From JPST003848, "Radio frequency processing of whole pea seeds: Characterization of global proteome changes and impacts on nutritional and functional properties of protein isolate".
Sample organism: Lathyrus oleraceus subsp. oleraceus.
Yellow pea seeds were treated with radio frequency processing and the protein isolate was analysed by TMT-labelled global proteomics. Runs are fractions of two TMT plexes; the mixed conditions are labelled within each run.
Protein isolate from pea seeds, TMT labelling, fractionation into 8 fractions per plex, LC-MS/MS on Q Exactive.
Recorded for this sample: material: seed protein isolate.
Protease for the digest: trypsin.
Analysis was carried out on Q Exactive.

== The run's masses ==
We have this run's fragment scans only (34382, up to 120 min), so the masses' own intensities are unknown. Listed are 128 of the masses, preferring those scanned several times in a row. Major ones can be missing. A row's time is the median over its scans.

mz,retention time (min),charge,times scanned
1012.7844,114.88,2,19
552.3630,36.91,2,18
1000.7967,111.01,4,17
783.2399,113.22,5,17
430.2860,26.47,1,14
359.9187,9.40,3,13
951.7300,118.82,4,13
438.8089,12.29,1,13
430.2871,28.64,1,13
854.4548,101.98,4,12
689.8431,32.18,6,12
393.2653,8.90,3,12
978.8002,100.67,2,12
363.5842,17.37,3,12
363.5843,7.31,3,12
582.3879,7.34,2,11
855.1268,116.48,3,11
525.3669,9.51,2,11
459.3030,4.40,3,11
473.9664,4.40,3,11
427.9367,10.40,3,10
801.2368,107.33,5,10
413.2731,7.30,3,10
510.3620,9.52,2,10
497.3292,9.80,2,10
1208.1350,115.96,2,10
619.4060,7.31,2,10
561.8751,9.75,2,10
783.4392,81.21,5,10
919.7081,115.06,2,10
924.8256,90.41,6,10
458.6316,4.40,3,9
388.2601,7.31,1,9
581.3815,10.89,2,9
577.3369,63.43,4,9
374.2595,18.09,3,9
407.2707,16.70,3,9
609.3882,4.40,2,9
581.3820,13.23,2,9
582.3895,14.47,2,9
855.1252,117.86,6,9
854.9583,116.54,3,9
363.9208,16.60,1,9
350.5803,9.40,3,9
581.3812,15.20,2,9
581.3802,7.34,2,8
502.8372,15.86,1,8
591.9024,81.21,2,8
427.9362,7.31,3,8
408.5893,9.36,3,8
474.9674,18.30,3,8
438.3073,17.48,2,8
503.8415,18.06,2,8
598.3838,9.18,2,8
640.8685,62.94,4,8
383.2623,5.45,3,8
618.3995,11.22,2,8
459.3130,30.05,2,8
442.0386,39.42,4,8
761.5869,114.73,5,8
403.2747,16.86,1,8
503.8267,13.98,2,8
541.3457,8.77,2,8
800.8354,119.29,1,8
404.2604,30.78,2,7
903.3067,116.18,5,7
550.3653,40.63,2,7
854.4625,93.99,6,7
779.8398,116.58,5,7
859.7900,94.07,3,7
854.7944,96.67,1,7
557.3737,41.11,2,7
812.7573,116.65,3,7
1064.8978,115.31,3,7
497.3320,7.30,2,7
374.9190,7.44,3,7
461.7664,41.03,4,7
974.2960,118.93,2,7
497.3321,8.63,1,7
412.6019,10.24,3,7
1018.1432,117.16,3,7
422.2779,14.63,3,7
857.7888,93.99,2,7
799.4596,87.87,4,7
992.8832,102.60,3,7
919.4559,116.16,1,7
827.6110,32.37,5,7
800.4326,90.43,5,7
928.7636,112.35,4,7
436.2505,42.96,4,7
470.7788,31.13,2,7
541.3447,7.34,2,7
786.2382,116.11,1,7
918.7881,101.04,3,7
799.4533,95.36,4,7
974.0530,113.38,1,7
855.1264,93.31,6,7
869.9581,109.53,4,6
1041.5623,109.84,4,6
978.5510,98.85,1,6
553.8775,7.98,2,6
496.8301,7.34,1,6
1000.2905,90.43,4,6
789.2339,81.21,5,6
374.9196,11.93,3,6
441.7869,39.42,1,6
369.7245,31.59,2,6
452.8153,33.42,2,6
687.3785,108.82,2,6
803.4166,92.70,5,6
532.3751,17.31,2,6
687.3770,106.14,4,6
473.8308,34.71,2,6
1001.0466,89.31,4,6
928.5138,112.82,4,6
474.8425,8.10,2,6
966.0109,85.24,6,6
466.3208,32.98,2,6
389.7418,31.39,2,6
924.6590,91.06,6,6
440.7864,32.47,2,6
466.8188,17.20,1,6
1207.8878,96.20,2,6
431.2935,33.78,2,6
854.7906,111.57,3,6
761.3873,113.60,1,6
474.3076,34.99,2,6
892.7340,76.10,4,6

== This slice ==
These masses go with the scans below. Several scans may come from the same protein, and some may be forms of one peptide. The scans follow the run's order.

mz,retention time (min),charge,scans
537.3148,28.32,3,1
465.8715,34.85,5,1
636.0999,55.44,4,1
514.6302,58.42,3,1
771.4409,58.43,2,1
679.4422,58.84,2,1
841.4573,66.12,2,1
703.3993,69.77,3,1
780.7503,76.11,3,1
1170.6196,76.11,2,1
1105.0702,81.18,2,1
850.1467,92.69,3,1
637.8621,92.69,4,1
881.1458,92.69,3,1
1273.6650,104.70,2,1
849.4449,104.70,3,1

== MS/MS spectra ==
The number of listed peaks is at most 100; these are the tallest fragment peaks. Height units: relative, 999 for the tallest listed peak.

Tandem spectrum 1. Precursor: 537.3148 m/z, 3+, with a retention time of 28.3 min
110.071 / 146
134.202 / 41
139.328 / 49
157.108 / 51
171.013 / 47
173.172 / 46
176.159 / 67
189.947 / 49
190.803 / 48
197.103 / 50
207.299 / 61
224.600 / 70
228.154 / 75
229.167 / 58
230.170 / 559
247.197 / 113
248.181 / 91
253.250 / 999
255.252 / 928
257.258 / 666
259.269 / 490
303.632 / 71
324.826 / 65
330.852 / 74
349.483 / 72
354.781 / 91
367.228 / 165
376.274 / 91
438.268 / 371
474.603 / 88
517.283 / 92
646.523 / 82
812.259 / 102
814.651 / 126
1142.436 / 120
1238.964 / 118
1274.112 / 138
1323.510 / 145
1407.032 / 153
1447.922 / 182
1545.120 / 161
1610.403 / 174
Peak identities: none made
Best match: not identified

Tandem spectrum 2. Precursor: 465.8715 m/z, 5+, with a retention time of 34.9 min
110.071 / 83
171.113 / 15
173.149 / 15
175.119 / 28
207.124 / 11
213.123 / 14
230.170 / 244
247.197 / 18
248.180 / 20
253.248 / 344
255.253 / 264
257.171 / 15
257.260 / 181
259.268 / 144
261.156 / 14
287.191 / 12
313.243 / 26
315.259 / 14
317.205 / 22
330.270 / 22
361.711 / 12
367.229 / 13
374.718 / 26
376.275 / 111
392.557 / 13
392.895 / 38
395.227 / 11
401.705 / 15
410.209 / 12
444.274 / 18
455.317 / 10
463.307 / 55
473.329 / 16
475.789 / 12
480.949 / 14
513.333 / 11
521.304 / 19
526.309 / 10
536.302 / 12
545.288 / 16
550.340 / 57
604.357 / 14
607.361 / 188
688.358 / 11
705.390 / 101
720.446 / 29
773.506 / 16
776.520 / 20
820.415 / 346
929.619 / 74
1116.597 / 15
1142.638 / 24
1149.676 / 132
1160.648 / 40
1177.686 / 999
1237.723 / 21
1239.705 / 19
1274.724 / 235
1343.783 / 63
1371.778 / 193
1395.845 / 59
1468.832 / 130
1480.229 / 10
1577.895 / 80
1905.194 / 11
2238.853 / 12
Peak identities: b5 = 820.415, cleaved tag = 230.170, b7 = 1274.724, b8 = 1371.778, y4 = 607.361, b9 = 1468.832, y1 = 376.275, b4 = 705.390, imm H = 110.071, a8 = 1343.783, y3 = 550.340, y2 = 463.307, b6-NH3 = 1160.648, y5 = 720.446, int. LG = 171.113, b5-H2O²⁺ = 401.705, b4-NH3 = 688.358, y8²⁺ = 526.309, int. K[TMT6plex]P = 455.317
Best match: [TMT6plex]-FRGDDK[TMT6plex]PPPHLGSSK[TMT6plex] [99%]
Protein: Guanosine nucleotide diphosphate dissociation inhibitor (KIW84_071644, A0A9D4VKR1)

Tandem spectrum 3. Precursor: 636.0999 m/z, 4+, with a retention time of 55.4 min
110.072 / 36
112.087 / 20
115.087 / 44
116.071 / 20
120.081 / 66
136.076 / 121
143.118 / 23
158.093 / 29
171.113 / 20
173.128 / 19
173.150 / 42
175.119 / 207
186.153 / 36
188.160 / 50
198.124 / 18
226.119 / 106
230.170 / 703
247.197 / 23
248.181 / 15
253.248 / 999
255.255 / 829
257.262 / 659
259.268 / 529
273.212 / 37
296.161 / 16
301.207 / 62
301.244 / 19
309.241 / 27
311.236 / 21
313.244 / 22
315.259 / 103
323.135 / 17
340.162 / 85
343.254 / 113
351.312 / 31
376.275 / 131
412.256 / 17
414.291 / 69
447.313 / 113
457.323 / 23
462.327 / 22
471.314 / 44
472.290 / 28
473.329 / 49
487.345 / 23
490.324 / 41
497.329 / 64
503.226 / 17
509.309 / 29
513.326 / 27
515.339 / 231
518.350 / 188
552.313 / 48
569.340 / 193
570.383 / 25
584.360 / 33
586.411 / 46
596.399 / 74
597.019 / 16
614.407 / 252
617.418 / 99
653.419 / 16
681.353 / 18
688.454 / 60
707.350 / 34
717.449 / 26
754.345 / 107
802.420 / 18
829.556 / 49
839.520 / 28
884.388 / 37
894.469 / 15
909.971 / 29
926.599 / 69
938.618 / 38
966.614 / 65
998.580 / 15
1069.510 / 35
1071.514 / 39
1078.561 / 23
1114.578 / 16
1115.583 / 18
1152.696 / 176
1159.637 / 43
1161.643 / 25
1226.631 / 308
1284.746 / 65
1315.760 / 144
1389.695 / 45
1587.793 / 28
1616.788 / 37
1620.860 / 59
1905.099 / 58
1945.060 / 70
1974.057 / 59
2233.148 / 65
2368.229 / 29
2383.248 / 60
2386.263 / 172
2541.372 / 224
Peak identities: cleaved tag = 230.170, b6 = 1226.631, prec = 2541.372, y1 = 175.119, y5 = 569.340, y8 = 1152.696, y9 = 1315.760, imm Y = 136.076, b1 = 343.254, b4 = 754.345, a1 = 315.259, y6 = 926.599, imm F = 120.081, y5-NH3 = 552.313, b7 = 1389.695, b2 = 490.324, y1-NH3 = 158.093, y4 = 472.290, a2 = 462.327, imm R-NH3 = 112.087
Best match: [+229.1629]-LFC[+45.9877]DK[+229.1629]DYPEK[+229.1629]PPTVR [90%]
Protein: Ubiquitin-conjugating enzyme E2 variant 1D (KIW84_062282, A0A9D4W764)

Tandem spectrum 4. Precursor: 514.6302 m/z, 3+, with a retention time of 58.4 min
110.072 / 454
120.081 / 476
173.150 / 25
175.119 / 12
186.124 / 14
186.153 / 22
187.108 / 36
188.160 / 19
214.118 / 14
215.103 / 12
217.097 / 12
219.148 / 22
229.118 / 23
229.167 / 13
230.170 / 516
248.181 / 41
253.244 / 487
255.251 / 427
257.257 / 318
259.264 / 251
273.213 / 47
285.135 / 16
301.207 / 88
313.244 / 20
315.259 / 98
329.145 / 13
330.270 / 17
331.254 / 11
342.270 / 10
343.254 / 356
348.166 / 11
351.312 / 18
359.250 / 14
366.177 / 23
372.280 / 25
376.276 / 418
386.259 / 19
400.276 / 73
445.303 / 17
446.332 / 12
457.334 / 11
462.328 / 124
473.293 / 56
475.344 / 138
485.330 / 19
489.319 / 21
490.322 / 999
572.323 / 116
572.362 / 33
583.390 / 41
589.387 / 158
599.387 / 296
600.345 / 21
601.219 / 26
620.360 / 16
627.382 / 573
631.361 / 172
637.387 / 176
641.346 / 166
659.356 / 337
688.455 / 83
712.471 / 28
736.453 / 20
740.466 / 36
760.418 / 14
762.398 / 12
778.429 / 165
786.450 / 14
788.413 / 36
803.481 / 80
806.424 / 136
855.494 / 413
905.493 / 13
Peak identities: y2 = 490.322, cleaved tag = 230.170, imm F = 120.081, y1 = 376.276, b5 = 659.356, y3 = 637.387, a5 = 631.361, b5-H2O = 641.346, a6 = 778.429, b6 = 806.424, b4 = 572.323, b1 = 301.207, b2 = 400.276, y2-NH3 = 473.293, a1 = 273.213, b6-H2O = 788.413, a2 = 372.280, y4 = 736.453, y3-NH3 = 620.360, y1-NH3 = 359.250, b7 = 905.493
Best match: [TMT6plex]-AVDGSFVFNK[TMT6plex] [99%]
Protein: Guanosine nucleotide diphosphate dissociation inhibitor (KIW84_071644, A0A9D4VKR1)
Apparently also in the isolation window: [TMT6plex]-LFHIDVNVK[TMT6plex] (3+), giving y2 = 475.344, y3 = 589.387, b3 = 627.382, y4 = 688.455, b4 = 740.466, y5 = 803.481, b5 = 855.494

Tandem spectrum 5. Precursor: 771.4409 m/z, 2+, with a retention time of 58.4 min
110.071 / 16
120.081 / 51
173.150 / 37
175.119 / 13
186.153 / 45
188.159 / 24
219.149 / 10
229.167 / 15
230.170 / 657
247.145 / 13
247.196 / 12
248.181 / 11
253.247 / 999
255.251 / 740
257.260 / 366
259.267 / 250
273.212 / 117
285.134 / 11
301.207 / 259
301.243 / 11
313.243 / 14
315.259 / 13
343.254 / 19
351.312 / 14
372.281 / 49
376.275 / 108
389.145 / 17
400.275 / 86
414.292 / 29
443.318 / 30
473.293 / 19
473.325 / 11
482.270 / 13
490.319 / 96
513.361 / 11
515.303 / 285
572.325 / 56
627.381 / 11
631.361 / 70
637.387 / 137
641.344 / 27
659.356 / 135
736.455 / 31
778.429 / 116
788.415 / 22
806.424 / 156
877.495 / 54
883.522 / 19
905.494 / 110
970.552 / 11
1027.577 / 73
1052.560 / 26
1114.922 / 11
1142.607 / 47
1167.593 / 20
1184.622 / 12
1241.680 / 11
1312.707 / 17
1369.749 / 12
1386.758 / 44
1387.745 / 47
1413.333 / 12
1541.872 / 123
Same neutral mass as scan 4, at another charge and at about the same time. Recurring here: that scan's b4, b5, b6, b7, y1, y2, y3 and y4.
Peak identities: cleaved tag = 230.170, b3 = 515.303, b1 = 301.207, b6 = 806.424, y3 = 637.387, b5 = 659.356, prec = 1541.872, a1 = 273.212, a6 = 778.429, b7 = 905.494, y1 = 376.275, y2 = 490.319, b2 = 400.275, y7 = 1027.577, a5 = 631.361, b4 = 572.325, a7 = 877.495, imm F = 120.081, a2 = 372.281, y8 = 1142.607, y4 = 736.455, b5-H2O = 641.344, b8 = 1052.560, b6-H2O = 788.415, y2-NH3 = 473.293, y5 = 883.522, y6 = 970.552, y9 = 1241.680
Best match: [TMT6plex]-AVDGSFVFNK[TMT6plex] [99%]
Protein: Guanosine nucleotide diphosphate dissociation inhibitor (KIW84_071644, A0A9D4VKR1)

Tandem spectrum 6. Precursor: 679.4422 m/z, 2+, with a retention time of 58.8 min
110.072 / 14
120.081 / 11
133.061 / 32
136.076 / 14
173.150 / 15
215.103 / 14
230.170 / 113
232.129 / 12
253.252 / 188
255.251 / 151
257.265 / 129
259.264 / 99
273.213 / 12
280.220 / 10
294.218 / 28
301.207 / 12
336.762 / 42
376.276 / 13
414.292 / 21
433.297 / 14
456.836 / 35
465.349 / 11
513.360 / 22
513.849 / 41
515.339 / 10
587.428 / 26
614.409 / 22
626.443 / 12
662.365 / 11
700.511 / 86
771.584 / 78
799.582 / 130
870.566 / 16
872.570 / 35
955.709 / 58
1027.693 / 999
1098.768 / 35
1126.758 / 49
Peak identities: b5 = 1027.693, b3 = 799.582, cleaved tag = 230.170, b2 = 700.511, a3 = 771.584, b6 = 1126.758, b4²⁺ = 456.836, a6 = 1098.768, y1 = 133.061, b1 = 587.428, y2-NH3 = 215.103, y2 = 232.129
Best match: [TMT6plex]-K[TMT6plex]LVLDVVN [99%]
Protein: Cytochrome c domain-containing protein (KIW84_012175, A0A9D5GVW0)

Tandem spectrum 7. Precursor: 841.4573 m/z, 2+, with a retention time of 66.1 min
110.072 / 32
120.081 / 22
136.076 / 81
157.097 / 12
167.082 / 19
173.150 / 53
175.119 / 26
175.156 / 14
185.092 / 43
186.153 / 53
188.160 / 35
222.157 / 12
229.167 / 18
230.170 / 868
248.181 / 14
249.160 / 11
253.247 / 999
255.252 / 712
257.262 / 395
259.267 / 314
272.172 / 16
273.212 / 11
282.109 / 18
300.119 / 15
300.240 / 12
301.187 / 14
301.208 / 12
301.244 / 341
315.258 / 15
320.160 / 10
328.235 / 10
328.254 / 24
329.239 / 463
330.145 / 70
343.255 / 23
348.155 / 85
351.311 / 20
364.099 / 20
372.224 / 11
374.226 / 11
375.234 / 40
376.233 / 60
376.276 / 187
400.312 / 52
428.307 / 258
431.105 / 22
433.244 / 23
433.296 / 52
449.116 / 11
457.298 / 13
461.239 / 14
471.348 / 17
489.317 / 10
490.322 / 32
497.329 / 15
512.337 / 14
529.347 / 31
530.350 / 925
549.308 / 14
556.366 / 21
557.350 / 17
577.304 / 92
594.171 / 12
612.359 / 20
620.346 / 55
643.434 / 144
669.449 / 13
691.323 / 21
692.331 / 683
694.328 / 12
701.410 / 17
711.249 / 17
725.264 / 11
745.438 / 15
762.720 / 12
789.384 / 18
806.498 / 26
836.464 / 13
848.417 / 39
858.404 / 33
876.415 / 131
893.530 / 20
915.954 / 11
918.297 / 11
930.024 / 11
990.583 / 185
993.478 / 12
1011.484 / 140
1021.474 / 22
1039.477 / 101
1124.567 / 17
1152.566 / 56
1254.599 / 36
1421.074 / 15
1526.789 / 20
Peak identities: y3 = 530.350, cleaved tag = 230.170, b4 = 692.331, b1 = 329.239, a1 = 301.244, b2 = 428.307, y1 = 376.276, y7 = 990.583, y4 = 643.434, a7 = 1011.484, b6 = 876.415, b7 = 1039.477, b3 = 577.304, int. PSY = 348.155, imm Y = 136.076, int. PSY-H2O = 330.145, b8 = 1152.566, y2 = 433.296, a2 = 400.312, int. PS = 185.092, a6 = 848.417, y9 = 1254.599, b6-H2O = 858.404, y5 = 806.498, b7-H2O = 1021.474, y6 = 893.530, int. VC[+45.9877]D = 364.099, int. PS-H2O = 167.082, b5 = 789.384, int. DPS-H2O = 282.109, a8 = 1124.567, int. DPS = 300.119, int. PSYL = 461.239, a3 = 549.308, y3-H2O = 512.337, int. PS-CO = 157.097, int. C[+45.9877]DPS = 449.116
Best match: [+229.1629]-VVC[+45.9877]DPSYLPGK[+229.1629] [90%]
Protein: Guanosine nucleotide diphosphate dissociation inhibitor (KIW84_071644, A0A9D4VKR1)

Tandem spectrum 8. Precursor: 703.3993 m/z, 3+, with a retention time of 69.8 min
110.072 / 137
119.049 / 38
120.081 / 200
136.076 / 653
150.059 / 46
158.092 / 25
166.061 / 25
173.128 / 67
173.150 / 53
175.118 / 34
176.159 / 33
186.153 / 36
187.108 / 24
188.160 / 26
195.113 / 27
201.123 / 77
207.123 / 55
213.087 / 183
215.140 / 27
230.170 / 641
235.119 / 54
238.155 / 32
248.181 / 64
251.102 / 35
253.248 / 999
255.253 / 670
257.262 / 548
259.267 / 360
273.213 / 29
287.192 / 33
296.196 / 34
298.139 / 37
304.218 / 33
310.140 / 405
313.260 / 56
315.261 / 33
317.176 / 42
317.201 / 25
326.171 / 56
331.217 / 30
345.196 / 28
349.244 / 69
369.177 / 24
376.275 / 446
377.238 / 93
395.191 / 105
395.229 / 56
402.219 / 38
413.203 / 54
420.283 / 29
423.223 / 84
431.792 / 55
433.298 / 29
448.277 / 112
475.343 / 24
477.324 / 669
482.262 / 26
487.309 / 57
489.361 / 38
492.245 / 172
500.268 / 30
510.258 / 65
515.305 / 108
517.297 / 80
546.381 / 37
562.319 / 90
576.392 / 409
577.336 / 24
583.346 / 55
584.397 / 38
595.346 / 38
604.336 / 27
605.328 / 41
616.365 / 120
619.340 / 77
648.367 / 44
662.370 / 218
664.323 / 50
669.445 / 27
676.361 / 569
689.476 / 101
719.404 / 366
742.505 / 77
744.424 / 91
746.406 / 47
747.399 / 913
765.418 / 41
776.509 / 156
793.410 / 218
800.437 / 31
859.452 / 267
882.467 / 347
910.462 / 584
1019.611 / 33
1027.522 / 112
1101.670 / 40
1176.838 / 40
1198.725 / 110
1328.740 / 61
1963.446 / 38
Peak identities: b6 = 747.399, y2 = 477.324, imm Y = 136.076, cleaved tag = 230.170, b7 = 910.462, b5 = 676.361, y1 = 376.275, y3 = 576.392, int. PPD = 310.140, a6 = 719.404, a7 = 882.467, imm F = 120.081, y5 = 776.509, b2 = 448.277, y9 = 1198.725, y4 = 689.476, b1 = 377.238, b3 = 562.319, int. PPDL = 423.223, b4 = 619.340, a1 = 349.244, int. PPDLS = 510.258, int. PDL = 326.171, int. PDLS = 413.203, a5 = 648.367, y13-NH3²⁺ = 765.418, y8 = 1101.670, a2 = 420.283
Best match: [TMT6plex]-FANGGAYPPDLSLVTK[TMT6plex] [99%]
Protein: Cytochrome c domain-containing protein (KIW84_012175, A0A9D5GVW0)

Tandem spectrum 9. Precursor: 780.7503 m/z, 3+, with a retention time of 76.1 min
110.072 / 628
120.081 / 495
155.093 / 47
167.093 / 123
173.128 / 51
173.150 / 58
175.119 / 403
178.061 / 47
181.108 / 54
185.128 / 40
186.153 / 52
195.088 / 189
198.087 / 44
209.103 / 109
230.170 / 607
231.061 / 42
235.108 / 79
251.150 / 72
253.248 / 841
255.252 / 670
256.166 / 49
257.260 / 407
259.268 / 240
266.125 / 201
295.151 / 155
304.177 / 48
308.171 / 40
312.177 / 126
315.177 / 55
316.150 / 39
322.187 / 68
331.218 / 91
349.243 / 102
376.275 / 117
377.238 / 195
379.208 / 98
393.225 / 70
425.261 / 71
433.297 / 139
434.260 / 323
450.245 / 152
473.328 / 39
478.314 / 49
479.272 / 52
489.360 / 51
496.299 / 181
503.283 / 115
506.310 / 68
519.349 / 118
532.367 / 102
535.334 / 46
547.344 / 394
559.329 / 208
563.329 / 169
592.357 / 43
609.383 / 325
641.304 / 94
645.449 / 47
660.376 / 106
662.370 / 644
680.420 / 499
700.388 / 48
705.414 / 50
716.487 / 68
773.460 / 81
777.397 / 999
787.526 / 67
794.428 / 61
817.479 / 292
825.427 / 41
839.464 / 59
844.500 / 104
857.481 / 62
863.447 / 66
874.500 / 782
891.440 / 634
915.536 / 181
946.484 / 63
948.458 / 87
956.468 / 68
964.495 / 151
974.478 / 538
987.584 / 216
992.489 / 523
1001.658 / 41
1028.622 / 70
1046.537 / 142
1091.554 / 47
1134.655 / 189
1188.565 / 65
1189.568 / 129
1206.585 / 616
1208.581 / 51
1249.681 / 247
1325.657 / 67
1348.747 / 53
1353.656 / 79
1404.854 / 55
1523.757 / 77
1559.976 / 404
Peak identities: b5 = 777.397, y8 = 874.500, b4 = 662.370, b6 = 891.440, imm H = 110.072, b9 = 1206.585, cleaved tag = 230.170, b7-H2O = 974.478, b7 = 992.489, y6 = 680.420, imm F = 120.081, y1 = 175.119, b3 = 547.344, y5 = 609.383, b2 = 434.260, y7 = 817.479, y11 = 1249.681, y9 = 987.584, int. GHA = 266.125, b1 = 377.238, int. GH = 195.088, y10 = 1134.655, y4 = 496.299, y2-NH3 = 295.151, a7 = 964.495, y2 = 312.177, int. GH-CO = 167.093, a3 = 519.349, int. HA = 209.103, a1 = 349.243, int. IGHA = 379.208, b10 = 1353.656, b12 = 1523.757, int. LH = 251.150, y3 = 425.261, int. HALA = 393.225, int. HAL = 322.187, a10 = 1325.657, a6 = 863.447, b9-H2O = 1188.565, y8-NH3 = 857.481, int. HA-CO = 181.108, y12 = 1348.747, y4-NH3 = 479.272, int. ALA = 256.166, b8 = 1091.554, y5-NH3 = 592.357, int. DD = 231.061, int. AL = 185.128, int. IGH = 308.171, int. TVD = 316.150
Best match: [TMT6plex]-FGLDDNTVDFIGHALALHR [99%]
Protein: Guanosine nucleotide diphosphate dissociation inhibitor (KIW84_071644, A0A9D4VKR1)
Apparently also in the isolation window: [TMT6plex]-TLDTLAAIVGK[TMT6plex] (2+), giving y1 = 376.275, y2 = 433.297, y3 = 532.367, b3 = 559.329, y4 = 645.449, b4 = 660.376, y5 = 716.487, b5 = 773.460, y6 = 787.526, b6 = 844.500, b7 = 915.536, y8 = 1001.658, b8 = 1028.622

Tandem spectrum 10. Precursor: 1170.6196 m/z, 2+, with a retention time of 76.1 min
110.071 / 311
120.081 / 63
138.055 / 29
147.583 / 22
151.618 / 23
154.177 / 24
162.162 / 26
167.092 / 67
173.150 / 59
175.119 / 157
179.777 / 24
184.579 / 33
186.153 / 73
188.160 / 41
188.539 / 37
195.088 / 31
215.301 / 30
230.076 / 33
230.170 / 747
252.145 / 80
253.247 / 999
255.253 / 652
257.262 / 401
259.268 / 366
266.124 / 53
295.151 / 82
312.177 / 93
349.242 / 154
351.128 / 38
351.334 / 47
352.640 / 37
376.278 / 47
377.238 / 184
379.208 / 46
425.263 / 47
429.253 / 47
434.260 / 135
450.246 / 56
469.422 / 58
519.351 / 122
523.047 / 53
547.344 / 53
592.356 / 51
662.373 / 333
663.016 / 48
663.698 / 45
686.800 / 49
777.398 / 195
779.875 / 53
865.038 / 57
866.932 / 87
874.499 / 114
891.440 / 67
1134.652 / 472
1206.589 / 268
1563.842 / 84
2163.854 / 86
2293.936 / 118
Same neutral mass as scan 9, at another charge and at about the same time. Recurring here: scan 9's b5, b6, b9, y1, y2, y3, y8 and y10.
Peak identities: cleaved tag = 230.170, y10 = 1134.652, b4 = 662.373, imm H = 110.071, b9 = 1206.589, b5 = 777.398, b1 = 377.238, y1 = 175.119, a1 = 349.242, b2 = 434.260, a3 = 519.351, y8 = 874.499, y2 = 312.177, y14 = 1563.842, y2-NH3 = 295.151, b6 = 891.440, imm F = 120.081, int. GHA = 266.124, b3 = 547.344, y5-NH3 = 592.356, y3 = 425.263, int. IGHA = 379.208
Best match: [TMT6plex]-FGLDDNTVDFIGHALALHR [99%]
Protein: Guanosine nucleotide diphosphate dissociation inhibitor (KIW84_071644, A0A9D4VKR1)

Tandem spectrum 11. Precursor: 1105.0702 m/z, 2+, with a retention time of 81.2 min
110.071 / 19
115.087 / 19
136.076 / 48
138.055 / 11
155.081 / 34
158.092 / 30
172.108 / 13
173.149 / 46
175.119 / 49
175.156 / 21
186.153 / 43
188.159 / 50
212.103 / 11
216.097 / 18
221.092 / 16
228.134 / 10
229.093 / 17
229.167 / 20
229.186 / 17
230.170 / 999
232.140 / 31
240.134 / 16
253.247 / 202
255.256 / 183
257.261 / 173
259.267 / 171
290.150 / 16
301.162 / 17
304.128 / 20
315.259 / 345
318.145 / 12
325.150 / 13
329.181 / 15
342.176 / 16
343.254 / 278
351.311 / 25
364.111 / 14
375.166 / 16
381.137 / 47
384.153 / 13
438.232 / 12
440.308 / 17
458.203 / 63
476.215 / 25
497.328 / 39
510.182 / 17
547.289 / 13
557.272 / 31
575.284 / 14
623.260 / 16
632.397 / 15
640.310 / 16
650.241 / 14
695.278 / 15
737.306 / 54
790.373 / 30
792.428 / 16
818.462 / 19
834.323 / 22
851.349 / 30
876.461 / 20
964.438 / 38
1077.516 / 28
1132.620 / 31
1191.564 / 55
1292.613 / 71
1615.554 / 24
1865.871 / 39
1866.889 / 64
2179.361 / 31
Peak identities: cleaved tag = 230.170, a1 = 315.259, b1 = 343.254, y12 = 1292.613, y18 = 1866.889, y11 = 1191.564, y7 = 737.306, y1 = 175.119, imm Y = 136.076, y3 = 381.137, b3 = 497.328, y9 = 964.438, y2 = 232.140, b9 = 1132.620, y1-NH3 = 158.092, y8 = 851.349, y10 = 1077.516, int. PGYGT = 476.215, y8-NH3 = 834.323, b6 = 818.462, b2 = 440.308, int. NGG = 229.093, y4 = 510.182, int. PGYG = 375.166, y5 = 623.260, int. INGG = 342.176, int. TNI = 329.181, y3-NH3 = 364.111, int. PGYGTV = 575.284, int. PGY = 318.145, int. GGL = 228.134
Best match: [+229.1629]-LPGYGTVTNIINGGLEC[+45.9877]GR [90%]
Protein: Endochitinase A2 (CHI2, P21226)

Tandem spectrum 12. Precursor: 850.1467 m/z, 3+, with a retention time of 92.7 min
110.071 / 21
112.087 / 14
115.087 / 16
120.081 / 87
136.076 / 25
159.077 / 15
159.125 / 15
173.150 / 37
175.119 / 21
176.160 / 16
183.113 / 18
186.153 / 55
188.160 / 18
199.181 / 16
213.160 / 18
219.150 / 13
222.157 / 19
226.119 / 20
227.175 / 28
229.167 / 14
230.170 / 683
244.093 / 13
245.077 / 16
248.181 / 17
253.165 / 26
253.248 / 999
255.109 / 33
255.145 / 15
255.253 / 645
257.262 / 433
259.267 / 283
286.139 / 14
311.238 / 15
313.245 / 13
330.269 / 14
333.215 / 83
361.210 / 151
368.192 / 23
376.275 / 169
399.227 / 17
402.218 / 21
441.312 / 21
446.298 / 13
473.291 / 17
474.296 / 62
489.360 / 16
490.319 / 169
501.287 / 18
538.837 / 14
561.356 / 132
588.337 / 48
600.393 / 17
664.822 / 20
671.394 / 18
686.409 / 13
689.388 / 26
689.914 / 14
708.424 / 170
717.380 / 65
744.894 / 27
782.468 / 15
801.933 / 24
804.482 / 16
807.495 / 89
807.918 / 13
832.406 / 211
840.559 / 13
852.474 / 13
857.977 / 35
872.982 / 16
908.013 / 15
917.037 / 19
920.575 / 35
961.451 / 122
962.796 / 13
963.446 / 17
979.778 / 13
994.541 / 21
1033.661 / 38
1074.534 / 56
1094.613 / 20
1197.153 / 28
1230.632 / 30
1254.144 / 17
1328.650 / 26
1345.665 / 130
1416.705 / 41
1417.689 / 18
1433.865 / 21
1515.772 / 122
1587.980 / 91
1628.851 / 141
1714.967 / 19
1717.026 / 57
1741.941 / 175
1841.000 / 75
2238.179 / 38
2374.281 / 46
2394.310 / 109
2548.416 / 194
Peak identities: cleaved tag = 230.170, b5 = 832.406, prec = 2548.416, b13 = 1741.941, y4 = 708.424, y1 = 376.275, y2 = 490.319, b1 = 361.210, b12 = 1628.851, y3 = 561.356, b9 = 1345.665, b11 = 1515.772, b6 = 961.451, y12 = 1587.980, y5 = 807.495, imm F = 120.081, a1 = 333.215, b14 = 1841.000, b4 = 717.380, b2 = 474.296, y13 = 1717.026, b7 = 1074.534, b3 = 588.337, b10 = 1416.705, y7 = 1033.661, y6 = 920.575, b8 = 1230.632, a4 = 689.388, b15²⁺ = 994.541, b9-NH3²⁺ = 664.822, y17²⁺ = 1094.613, int. DAVL = 399.227, y2-NH3 = 473.291, y14-NH3²⁺ = 908.013, int. DAV = 286.139, imm R-NH3 = 112.087, a2 = 446.298
Best match: [TMT6plex]-MLNEDELRDAVLLVFANK[TMT6plex] [99%]
Protein: ADP-ribosylation factor (KIW84_023162, A0A9D5BBI8)

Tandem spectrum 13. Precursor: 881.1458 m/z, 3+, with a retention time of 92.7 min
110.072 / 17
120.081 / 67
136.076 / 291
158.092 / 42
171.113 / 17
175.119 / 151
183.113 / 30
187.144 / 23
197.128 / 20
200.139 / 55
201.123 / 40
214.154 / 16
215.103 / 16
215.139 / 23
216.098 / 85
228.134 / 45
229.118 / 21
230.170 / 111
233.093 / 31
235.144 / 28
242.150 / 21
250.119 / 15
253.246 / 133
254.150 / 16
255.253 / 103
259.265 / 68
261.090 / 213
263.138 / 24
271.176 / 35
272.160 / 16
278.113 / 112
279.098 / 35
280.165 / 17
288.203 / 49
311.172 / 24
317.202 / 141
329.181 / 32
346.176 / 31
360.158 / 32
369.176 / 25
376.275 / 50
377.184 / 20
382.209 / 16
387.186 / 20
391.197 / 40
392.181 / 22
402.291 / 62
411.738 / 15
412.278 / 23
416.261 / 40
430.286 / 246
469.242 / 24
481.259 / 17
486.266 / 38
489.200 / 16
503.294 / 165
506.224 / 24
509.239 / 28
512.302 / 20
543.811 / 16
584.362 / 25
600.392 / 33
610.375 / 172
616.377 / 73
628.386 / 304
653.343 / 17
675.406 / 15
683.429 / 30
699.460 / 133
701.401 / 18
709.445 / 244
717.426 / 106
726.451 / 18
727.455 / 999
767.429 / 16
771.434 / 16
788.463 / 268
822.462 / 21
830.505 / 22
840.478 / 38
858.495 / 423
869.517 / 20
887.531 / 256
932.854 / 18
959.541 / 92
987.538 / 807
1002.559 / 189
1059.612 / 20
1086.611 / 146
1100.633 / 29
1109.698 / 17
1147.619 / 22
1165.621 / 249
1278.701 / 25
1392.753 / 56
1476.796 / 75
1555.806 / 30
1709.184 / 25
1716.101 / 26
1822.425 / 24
Peak identities: b5 = 727.455, b7 = 987.538, b6 = 858.495, b4 = 628.386, imm Y = 136.076, y7 = 788.463, y8 = 887.531, y10 = 1165.621, b2 = 430.286, b5-H2O = 709.445, int. ME = 261.090, y9 = 1002.559, b4-H2O = 610.375, y4 = 503.294, y1 = 175.119, b8 = 1086.611, b1 = 317.202, a5 = 699.460, int. YN = 278.113, cleaved tag = 230.170, y6 = 717.426, a7 = 959.541, int. SQ = 216.098, b11 = 1476.796, y5 = 616.377, a2 = 402.291, y12 = 1392.753, int. NL-CO = 200.139, y2 = 288.203, int. NL = 228.134, y1-NH3 = 158.092, int. TV = 201.123, y3 = 416.261, int. YNL = 391.197, b6-H2O = 840.478, y4-NH3 = 486.266, int. YD = 279.098, y2-NH3 = 271.176, a4 = 600.392, int. VME = 360.158, int. ISQ = 329.181, int. ME-CO = 233.093, int. TV-H2O = 183.113, y13 = 1555.806, int. VY-CO = 235.144, y11 = 1278.701, int. EVYN = 506.224, int. VY = 263.138, int. ISQ-H2O = 311.172, b2-H2O = 412.278, int. TI-CO = 187.144, int. TI = 215.139, int. EVY = 392.181, y10-H2O = 1147.619, a6 = 830.505, int. EV = 229.118, int. QL = 242.150, int. TI-H2O = 197.128, int. VYN = 377.184, y8-H2O = 869.517, int. DVAT = 387.186, int. VA = 171.113, int. QL-CO = 214.154, int. VAT-H2O = 254.150, int. VAT = 272.160, int. DV = 215.103, y7-NH3 = 771.434, int. YN-CO = 250.119
Best match: [TMT6plex]-SLPTVMEVYNLYDVATISQLR [99%]
Protein: NADH dehydrogenase [ubiquinone] 1 alpha subcomplex subunit 6 (KIW84_044824, A0A9D4XIP4)

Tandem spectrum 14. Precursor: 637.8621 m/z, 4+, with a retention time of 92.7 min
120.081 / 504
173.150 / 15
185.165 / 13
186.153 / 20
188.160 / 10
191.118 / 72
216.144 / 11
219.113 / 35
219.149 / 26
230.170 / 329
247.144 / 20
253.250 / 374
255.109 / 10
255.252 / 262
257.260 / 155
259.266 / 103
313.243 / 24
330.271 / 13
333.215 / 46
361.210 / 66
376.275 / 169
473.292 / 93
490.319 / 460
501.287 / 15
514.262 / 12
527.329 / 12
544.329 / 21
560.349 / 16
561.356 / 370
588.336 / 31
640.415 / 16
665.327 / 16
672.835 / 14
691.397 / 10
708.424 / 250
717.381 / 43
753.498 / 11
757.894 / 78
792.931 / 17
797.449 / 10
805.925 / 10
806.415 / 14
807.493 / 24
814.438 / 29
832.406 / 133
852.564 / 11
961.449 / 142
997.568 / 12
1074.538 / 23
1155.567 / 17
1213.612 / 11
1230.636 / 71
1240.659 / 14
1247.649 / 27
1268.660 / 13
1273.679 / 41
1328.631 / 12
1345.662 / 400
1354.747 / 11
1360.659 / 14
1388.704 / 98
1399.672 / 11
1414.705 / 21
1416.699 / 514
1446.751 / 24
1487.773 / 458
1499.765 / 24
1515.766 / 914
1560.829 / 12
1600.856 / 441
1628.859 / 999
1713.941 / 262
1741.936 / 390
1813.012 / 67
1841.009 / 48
The same neutral mass as scan 12, in a different charge state and at about the same time. Shared peaks include scan 12's b12, b13, b14, y1, y2, y3, y4 and y5.
Peak identities: b12 = 1628.859, b11 = 1515.766, b10 = 1416.699, imm F = 120.081, y2 = 490.319, a11 = 1487.773, a12 = 1600.856, b9 = 1345.662, b13 = 1741.936, y3 = 561.356, cleaved tag = 230.170, a13 = 1713.941, y4 = 708.424, y1 = 376.275, b6 = 961.449, b5 = 832.406, a10 = 1388.704, y2-NH3 = 473.292, int. FA-CO = 191.118, b8 = 1230.636, a14 = 1813.012, b1 = 361.210, b14 = 1841.009, a1 = 333.215, b4 = 717.381, int. FA = 219.113, b3 = 588.336, int. VF-CO = 219.149, y5 = 807.493, b7 = 1074.538, y3-NH3 = 544.329, int. VF = 247.144, a3 = 560.349, b12-NH3²⁺ = 806.415, b9-NH3 = 1328.631, int. DELR = 514.262, b8-NH3 = 1213.612, b10-NH3 = 1399.672, b12-H2O²⁺ = 805.925, y4-NH3 = 691.397
Best match: [TMT6plex]-MLNEDELRDAVLLVFANK[TMT6plex] [99%]
Protein: ADP-ribosylation factor (KIW84_023162, A0A9D5BBI8)

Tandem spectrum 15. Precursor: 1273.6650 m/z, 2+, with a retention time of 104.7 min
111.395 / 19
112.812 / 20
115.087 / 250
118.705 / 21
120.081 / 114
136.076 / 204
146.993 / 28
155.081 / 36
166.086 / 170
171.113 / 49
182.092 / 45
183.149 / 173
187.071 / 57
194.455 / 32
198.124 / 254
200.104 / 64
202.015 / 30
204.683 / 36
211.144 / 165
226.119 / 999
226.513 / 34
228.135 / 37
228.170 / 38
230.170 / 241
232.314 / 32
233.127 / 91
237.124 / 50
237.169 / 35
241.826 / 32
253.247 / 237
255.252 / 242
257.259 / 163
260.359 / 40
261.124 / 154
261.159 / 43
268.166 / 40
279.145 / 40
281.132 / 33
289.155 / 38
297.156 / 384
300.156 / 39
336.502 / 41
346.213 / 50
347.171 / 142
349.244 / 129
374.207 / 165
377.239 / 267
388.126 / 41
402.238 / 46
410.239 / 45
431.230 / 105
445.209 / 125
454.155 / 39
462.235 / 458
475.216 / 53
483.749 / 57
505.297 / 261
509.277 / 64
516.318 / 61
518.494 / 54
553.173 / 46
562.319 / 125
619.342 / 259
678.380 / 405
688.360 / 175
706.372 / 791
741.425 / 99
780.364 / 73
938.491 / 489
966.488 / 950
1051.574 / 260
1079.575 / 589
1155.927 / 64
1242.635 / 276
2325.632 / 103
Peak identities: int. PQ = 226.119, b7 = 966.488, b5 = 706.372, b8 = 1079.575, a7 = 938.491, y4 = 462.235, a5 = 678.380, int. PQA = 297.156, b9 = 1242.635, b1 = 377.239, b2 = 505.297, a8 = 1051.574, b4 = 619.342, int. PQ-CO = 198.124, cleaved tag = 230.170, imm Y = 136.076, b5-H2O = 688.360, int. PL-CO = 183.149, y1 = 166.086, int. PL = 211.144, int. PYI = 374.207, int. PY = 261.124, y3-H2O = 347.171, a1 = 349.244, y4-NH3 = 445.209, b3 = 562.319, imm F = 120.081, int. PLYG = 431.230, int. PY-CO = 233.127, int. QA = 200.104, int. GE = 187.071, y2 = 237.124, int. GL = 171.113, int. LPQA = 410.239, int. LGE = 300.156, int. GLG = 228.135
Best match: [TMT6plex]-FQGGSPYIYPLYGLGELPQAF [99%]
Protein: Guanosine nucleotide diphosphate dissociation inhibitor (KIW84_071644, A0A9D4VKR1)

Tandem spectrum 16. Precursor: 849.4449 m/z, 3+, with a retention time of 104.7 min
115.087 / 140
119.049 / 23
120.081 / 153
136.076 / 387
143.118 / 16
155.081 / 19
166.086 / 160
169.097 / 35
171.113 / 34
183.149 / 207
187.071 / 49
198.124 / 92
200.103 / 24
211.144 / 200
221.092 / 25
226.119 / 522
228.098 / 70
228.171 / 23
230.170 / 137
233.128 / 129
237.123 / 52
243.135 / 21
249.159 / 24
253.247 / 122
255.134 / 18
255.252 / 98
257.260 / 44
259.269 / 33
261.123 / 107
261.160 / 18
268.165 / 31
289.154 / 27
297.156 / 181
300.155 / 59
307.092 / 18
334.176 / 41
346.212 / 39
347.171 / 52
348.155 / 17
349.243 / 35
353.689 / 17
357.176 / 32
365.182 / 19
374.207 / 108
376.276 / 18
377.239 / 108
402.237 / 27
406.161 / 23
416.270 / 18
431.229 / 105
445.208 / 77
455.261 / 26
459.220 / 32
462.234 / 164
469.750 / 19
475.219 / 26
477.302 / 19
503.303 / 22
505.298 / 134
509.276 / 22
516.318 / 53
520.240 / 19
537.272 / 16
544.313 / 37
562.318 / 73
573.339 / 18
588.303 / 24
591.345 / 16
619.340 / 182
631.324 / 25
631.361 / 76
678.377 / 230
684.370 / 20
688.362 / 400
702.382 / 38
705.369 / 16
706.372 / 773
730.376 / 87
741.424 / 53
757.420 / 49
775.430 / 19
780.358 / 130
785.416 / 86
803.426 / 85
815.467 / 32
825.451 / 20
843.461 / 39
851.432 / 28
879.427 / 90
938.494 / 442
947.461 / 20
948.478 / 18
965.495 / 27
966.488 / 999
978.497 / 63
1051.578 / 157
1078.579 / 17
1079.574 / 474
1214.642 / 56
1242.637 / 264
Same neutral mass as scan 15, at another charge and at about the same time. The peaks in common include that scan's b4, b5, b7, b8, b9, y1, y2 and y4.
Peak identities: b7 = 966.488, b5 = 706.372, int. PQ = 226.119, b8 = 1079.574, a7 = 938.494, b5-H2O = 688.362, imm Y = 136.076, b9 = 1242.637, a5 = 678.377, int. PL-CO = 183.149, int. PL = 211.144, b4 = 619.340, int. PQA = 297.156, y4 = 462.234, y1 = 166.086, a8 = 1051.578, imm F = 120.081, cleaved tag = 230.170, b2 = 505.298, int. PY-CO = 233.128, b1 = 377.239, int. PYI = 374.207, int. PY = 261.123, int. PLYG = 431.229, int. PQ-CO = 198.124, b6-H2O = 785.416, b6 = 803.426, y4-NH3 = 445.208, b3 = 562.318, int. LGE = 300.155, a9 = 1214.642, y3-H2O = 347.171, y2 = 237.123, int. GE = 187.071, int. LYG = 334.176, b3-H2O = 544.313, a1 = 349.243, int. GL = 171.113, int. GLGE = 357.176, int. YG = 221.092, int. QA = 200.103, int. EL = 243.135, y3 = 365.182, a2 = 477.302, a6 = 775.430, b7-H2O = 948.478, y3-NH3 = 348.155, int. PYIY = 537.272, int. GL-CO = 143.118, a4 = 591.345
Best match: [TMT6plex]-FQGGSPYIYPLYGLGELPQAF [99%]
Protein: Guanosine nucleotide diphosphate dissociation inhibitor (KIW84_071644, A0A9D4VKR1)

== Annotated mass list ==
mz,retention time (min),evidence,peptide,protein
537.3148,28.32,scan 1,not assigned,-
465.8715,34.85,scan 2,[TMT6plex]-FRGDDK[TMT6plex]PPPHLGSSK[TMT6plex],Guanosine nucleotide diphosphate dissociation inhibitor (A0A9D4VKR1)
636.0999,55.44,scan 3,[+229.1629]-LFC[+45.9877]DK[+229.1629]DYPEK[+229.1629]PPTVR,Ubiquitin-conjugating enzyme E2 variant 1D (A0A9D4W764)
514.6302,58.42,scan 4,[TMT6plex]-AVDGSFVFNK[TMT6plex],Guanosine nucleotide diphosphate dissociation inhibitor (A0A9D4VKR1)
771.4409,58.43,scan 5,[TMT6plex]-AVDGSFVFNK[TMT6plex],Guanosine nucleotide diphosphate dissociation inhibitor (A0A9D4VKR1)
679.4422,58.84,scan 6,[TMT6plex]-K[TMT6plex]LVLDVVN,Cytochrome c domain-containing protein (A0A9D5GVW0)
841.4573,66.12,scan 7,[+229.1629]-VVC[+45.9877]DPSYLPGK[+229.1629],Guanosine nucleotide diphosphate dissociation inhibitor (A0A9D4VKR1)
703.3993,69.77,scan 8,[TMT6plex]-FANGGAYPPDLSLVTK[TMT6plex],Cytochrome c domain-containing protein (A0A9D5GVW0)
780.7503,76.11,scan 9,[TMT6plex]-FGLDDNTVDFIGHALALHR,Guanosine nucleotide diphosphate dissociation inhibitor (A0A9D4VKR1)
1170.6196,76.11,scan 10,[TMT6plex]-FGLDDNTVDFIGHALALHR,Guanosine nucleotide diphosphate dissociation inhibitor (A0A9D4VKR1)
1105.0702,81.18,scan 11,[+229.1629]-LPGYGTVTNIINGGLEC[+45.9877]GR,CHI2
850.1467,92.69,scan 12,[TMT6plex]-MLNEDELRDAVLLVFANK[TMT6plex],ADP-ribosylation factor (A0A9D5BBI8)
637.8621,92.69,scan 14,[TMT6plex]-MLNEDELRDAVLLVFANK[TMT6plex],ADP-ribosylation factor (A0A9D5BBI8)
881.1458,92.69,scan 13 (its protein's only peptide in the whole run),[TMT6plex]-SLPTVMEVYNLYDVATISQLR,NADH dehydrogenase [ubiquinone] 1 alpha subcomplex subunit 6 (A0A9D4XIP4) (rests on one peptide)
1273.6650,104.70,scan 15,[TMT6plex]-FQGGSPYIYPLYGLGELPQAF,Guanosine nucleotide diphosphate dissociation inhibitor (A0A9D4VKR1)
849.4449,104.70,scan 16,[TMT6plex]-FQGGSPYIYPLYGLGELPQAF,Guanosine nucleotide diphosphate dissociation inhibitor (A0A9D4VKR1)

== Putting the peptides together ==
- Scans 2, 4, 5, 7, 9, 10, 15 and 16: 5 peptides of Guanosine nucleotide diphosphate dissociation inhibitor (KIW84_071644, A0A9D4VKR1). These scans cover residues 55-69, 103-112, 174-192, 218-238 and 281-291 of its 444 residues.
- Scans 6 and 8: 2 peptides of Cytochrome c domain-containing protein (KIW84_012175, A0A9D5GVW0). These scans cover residues 157-172 and 288-295 of its 295 residues.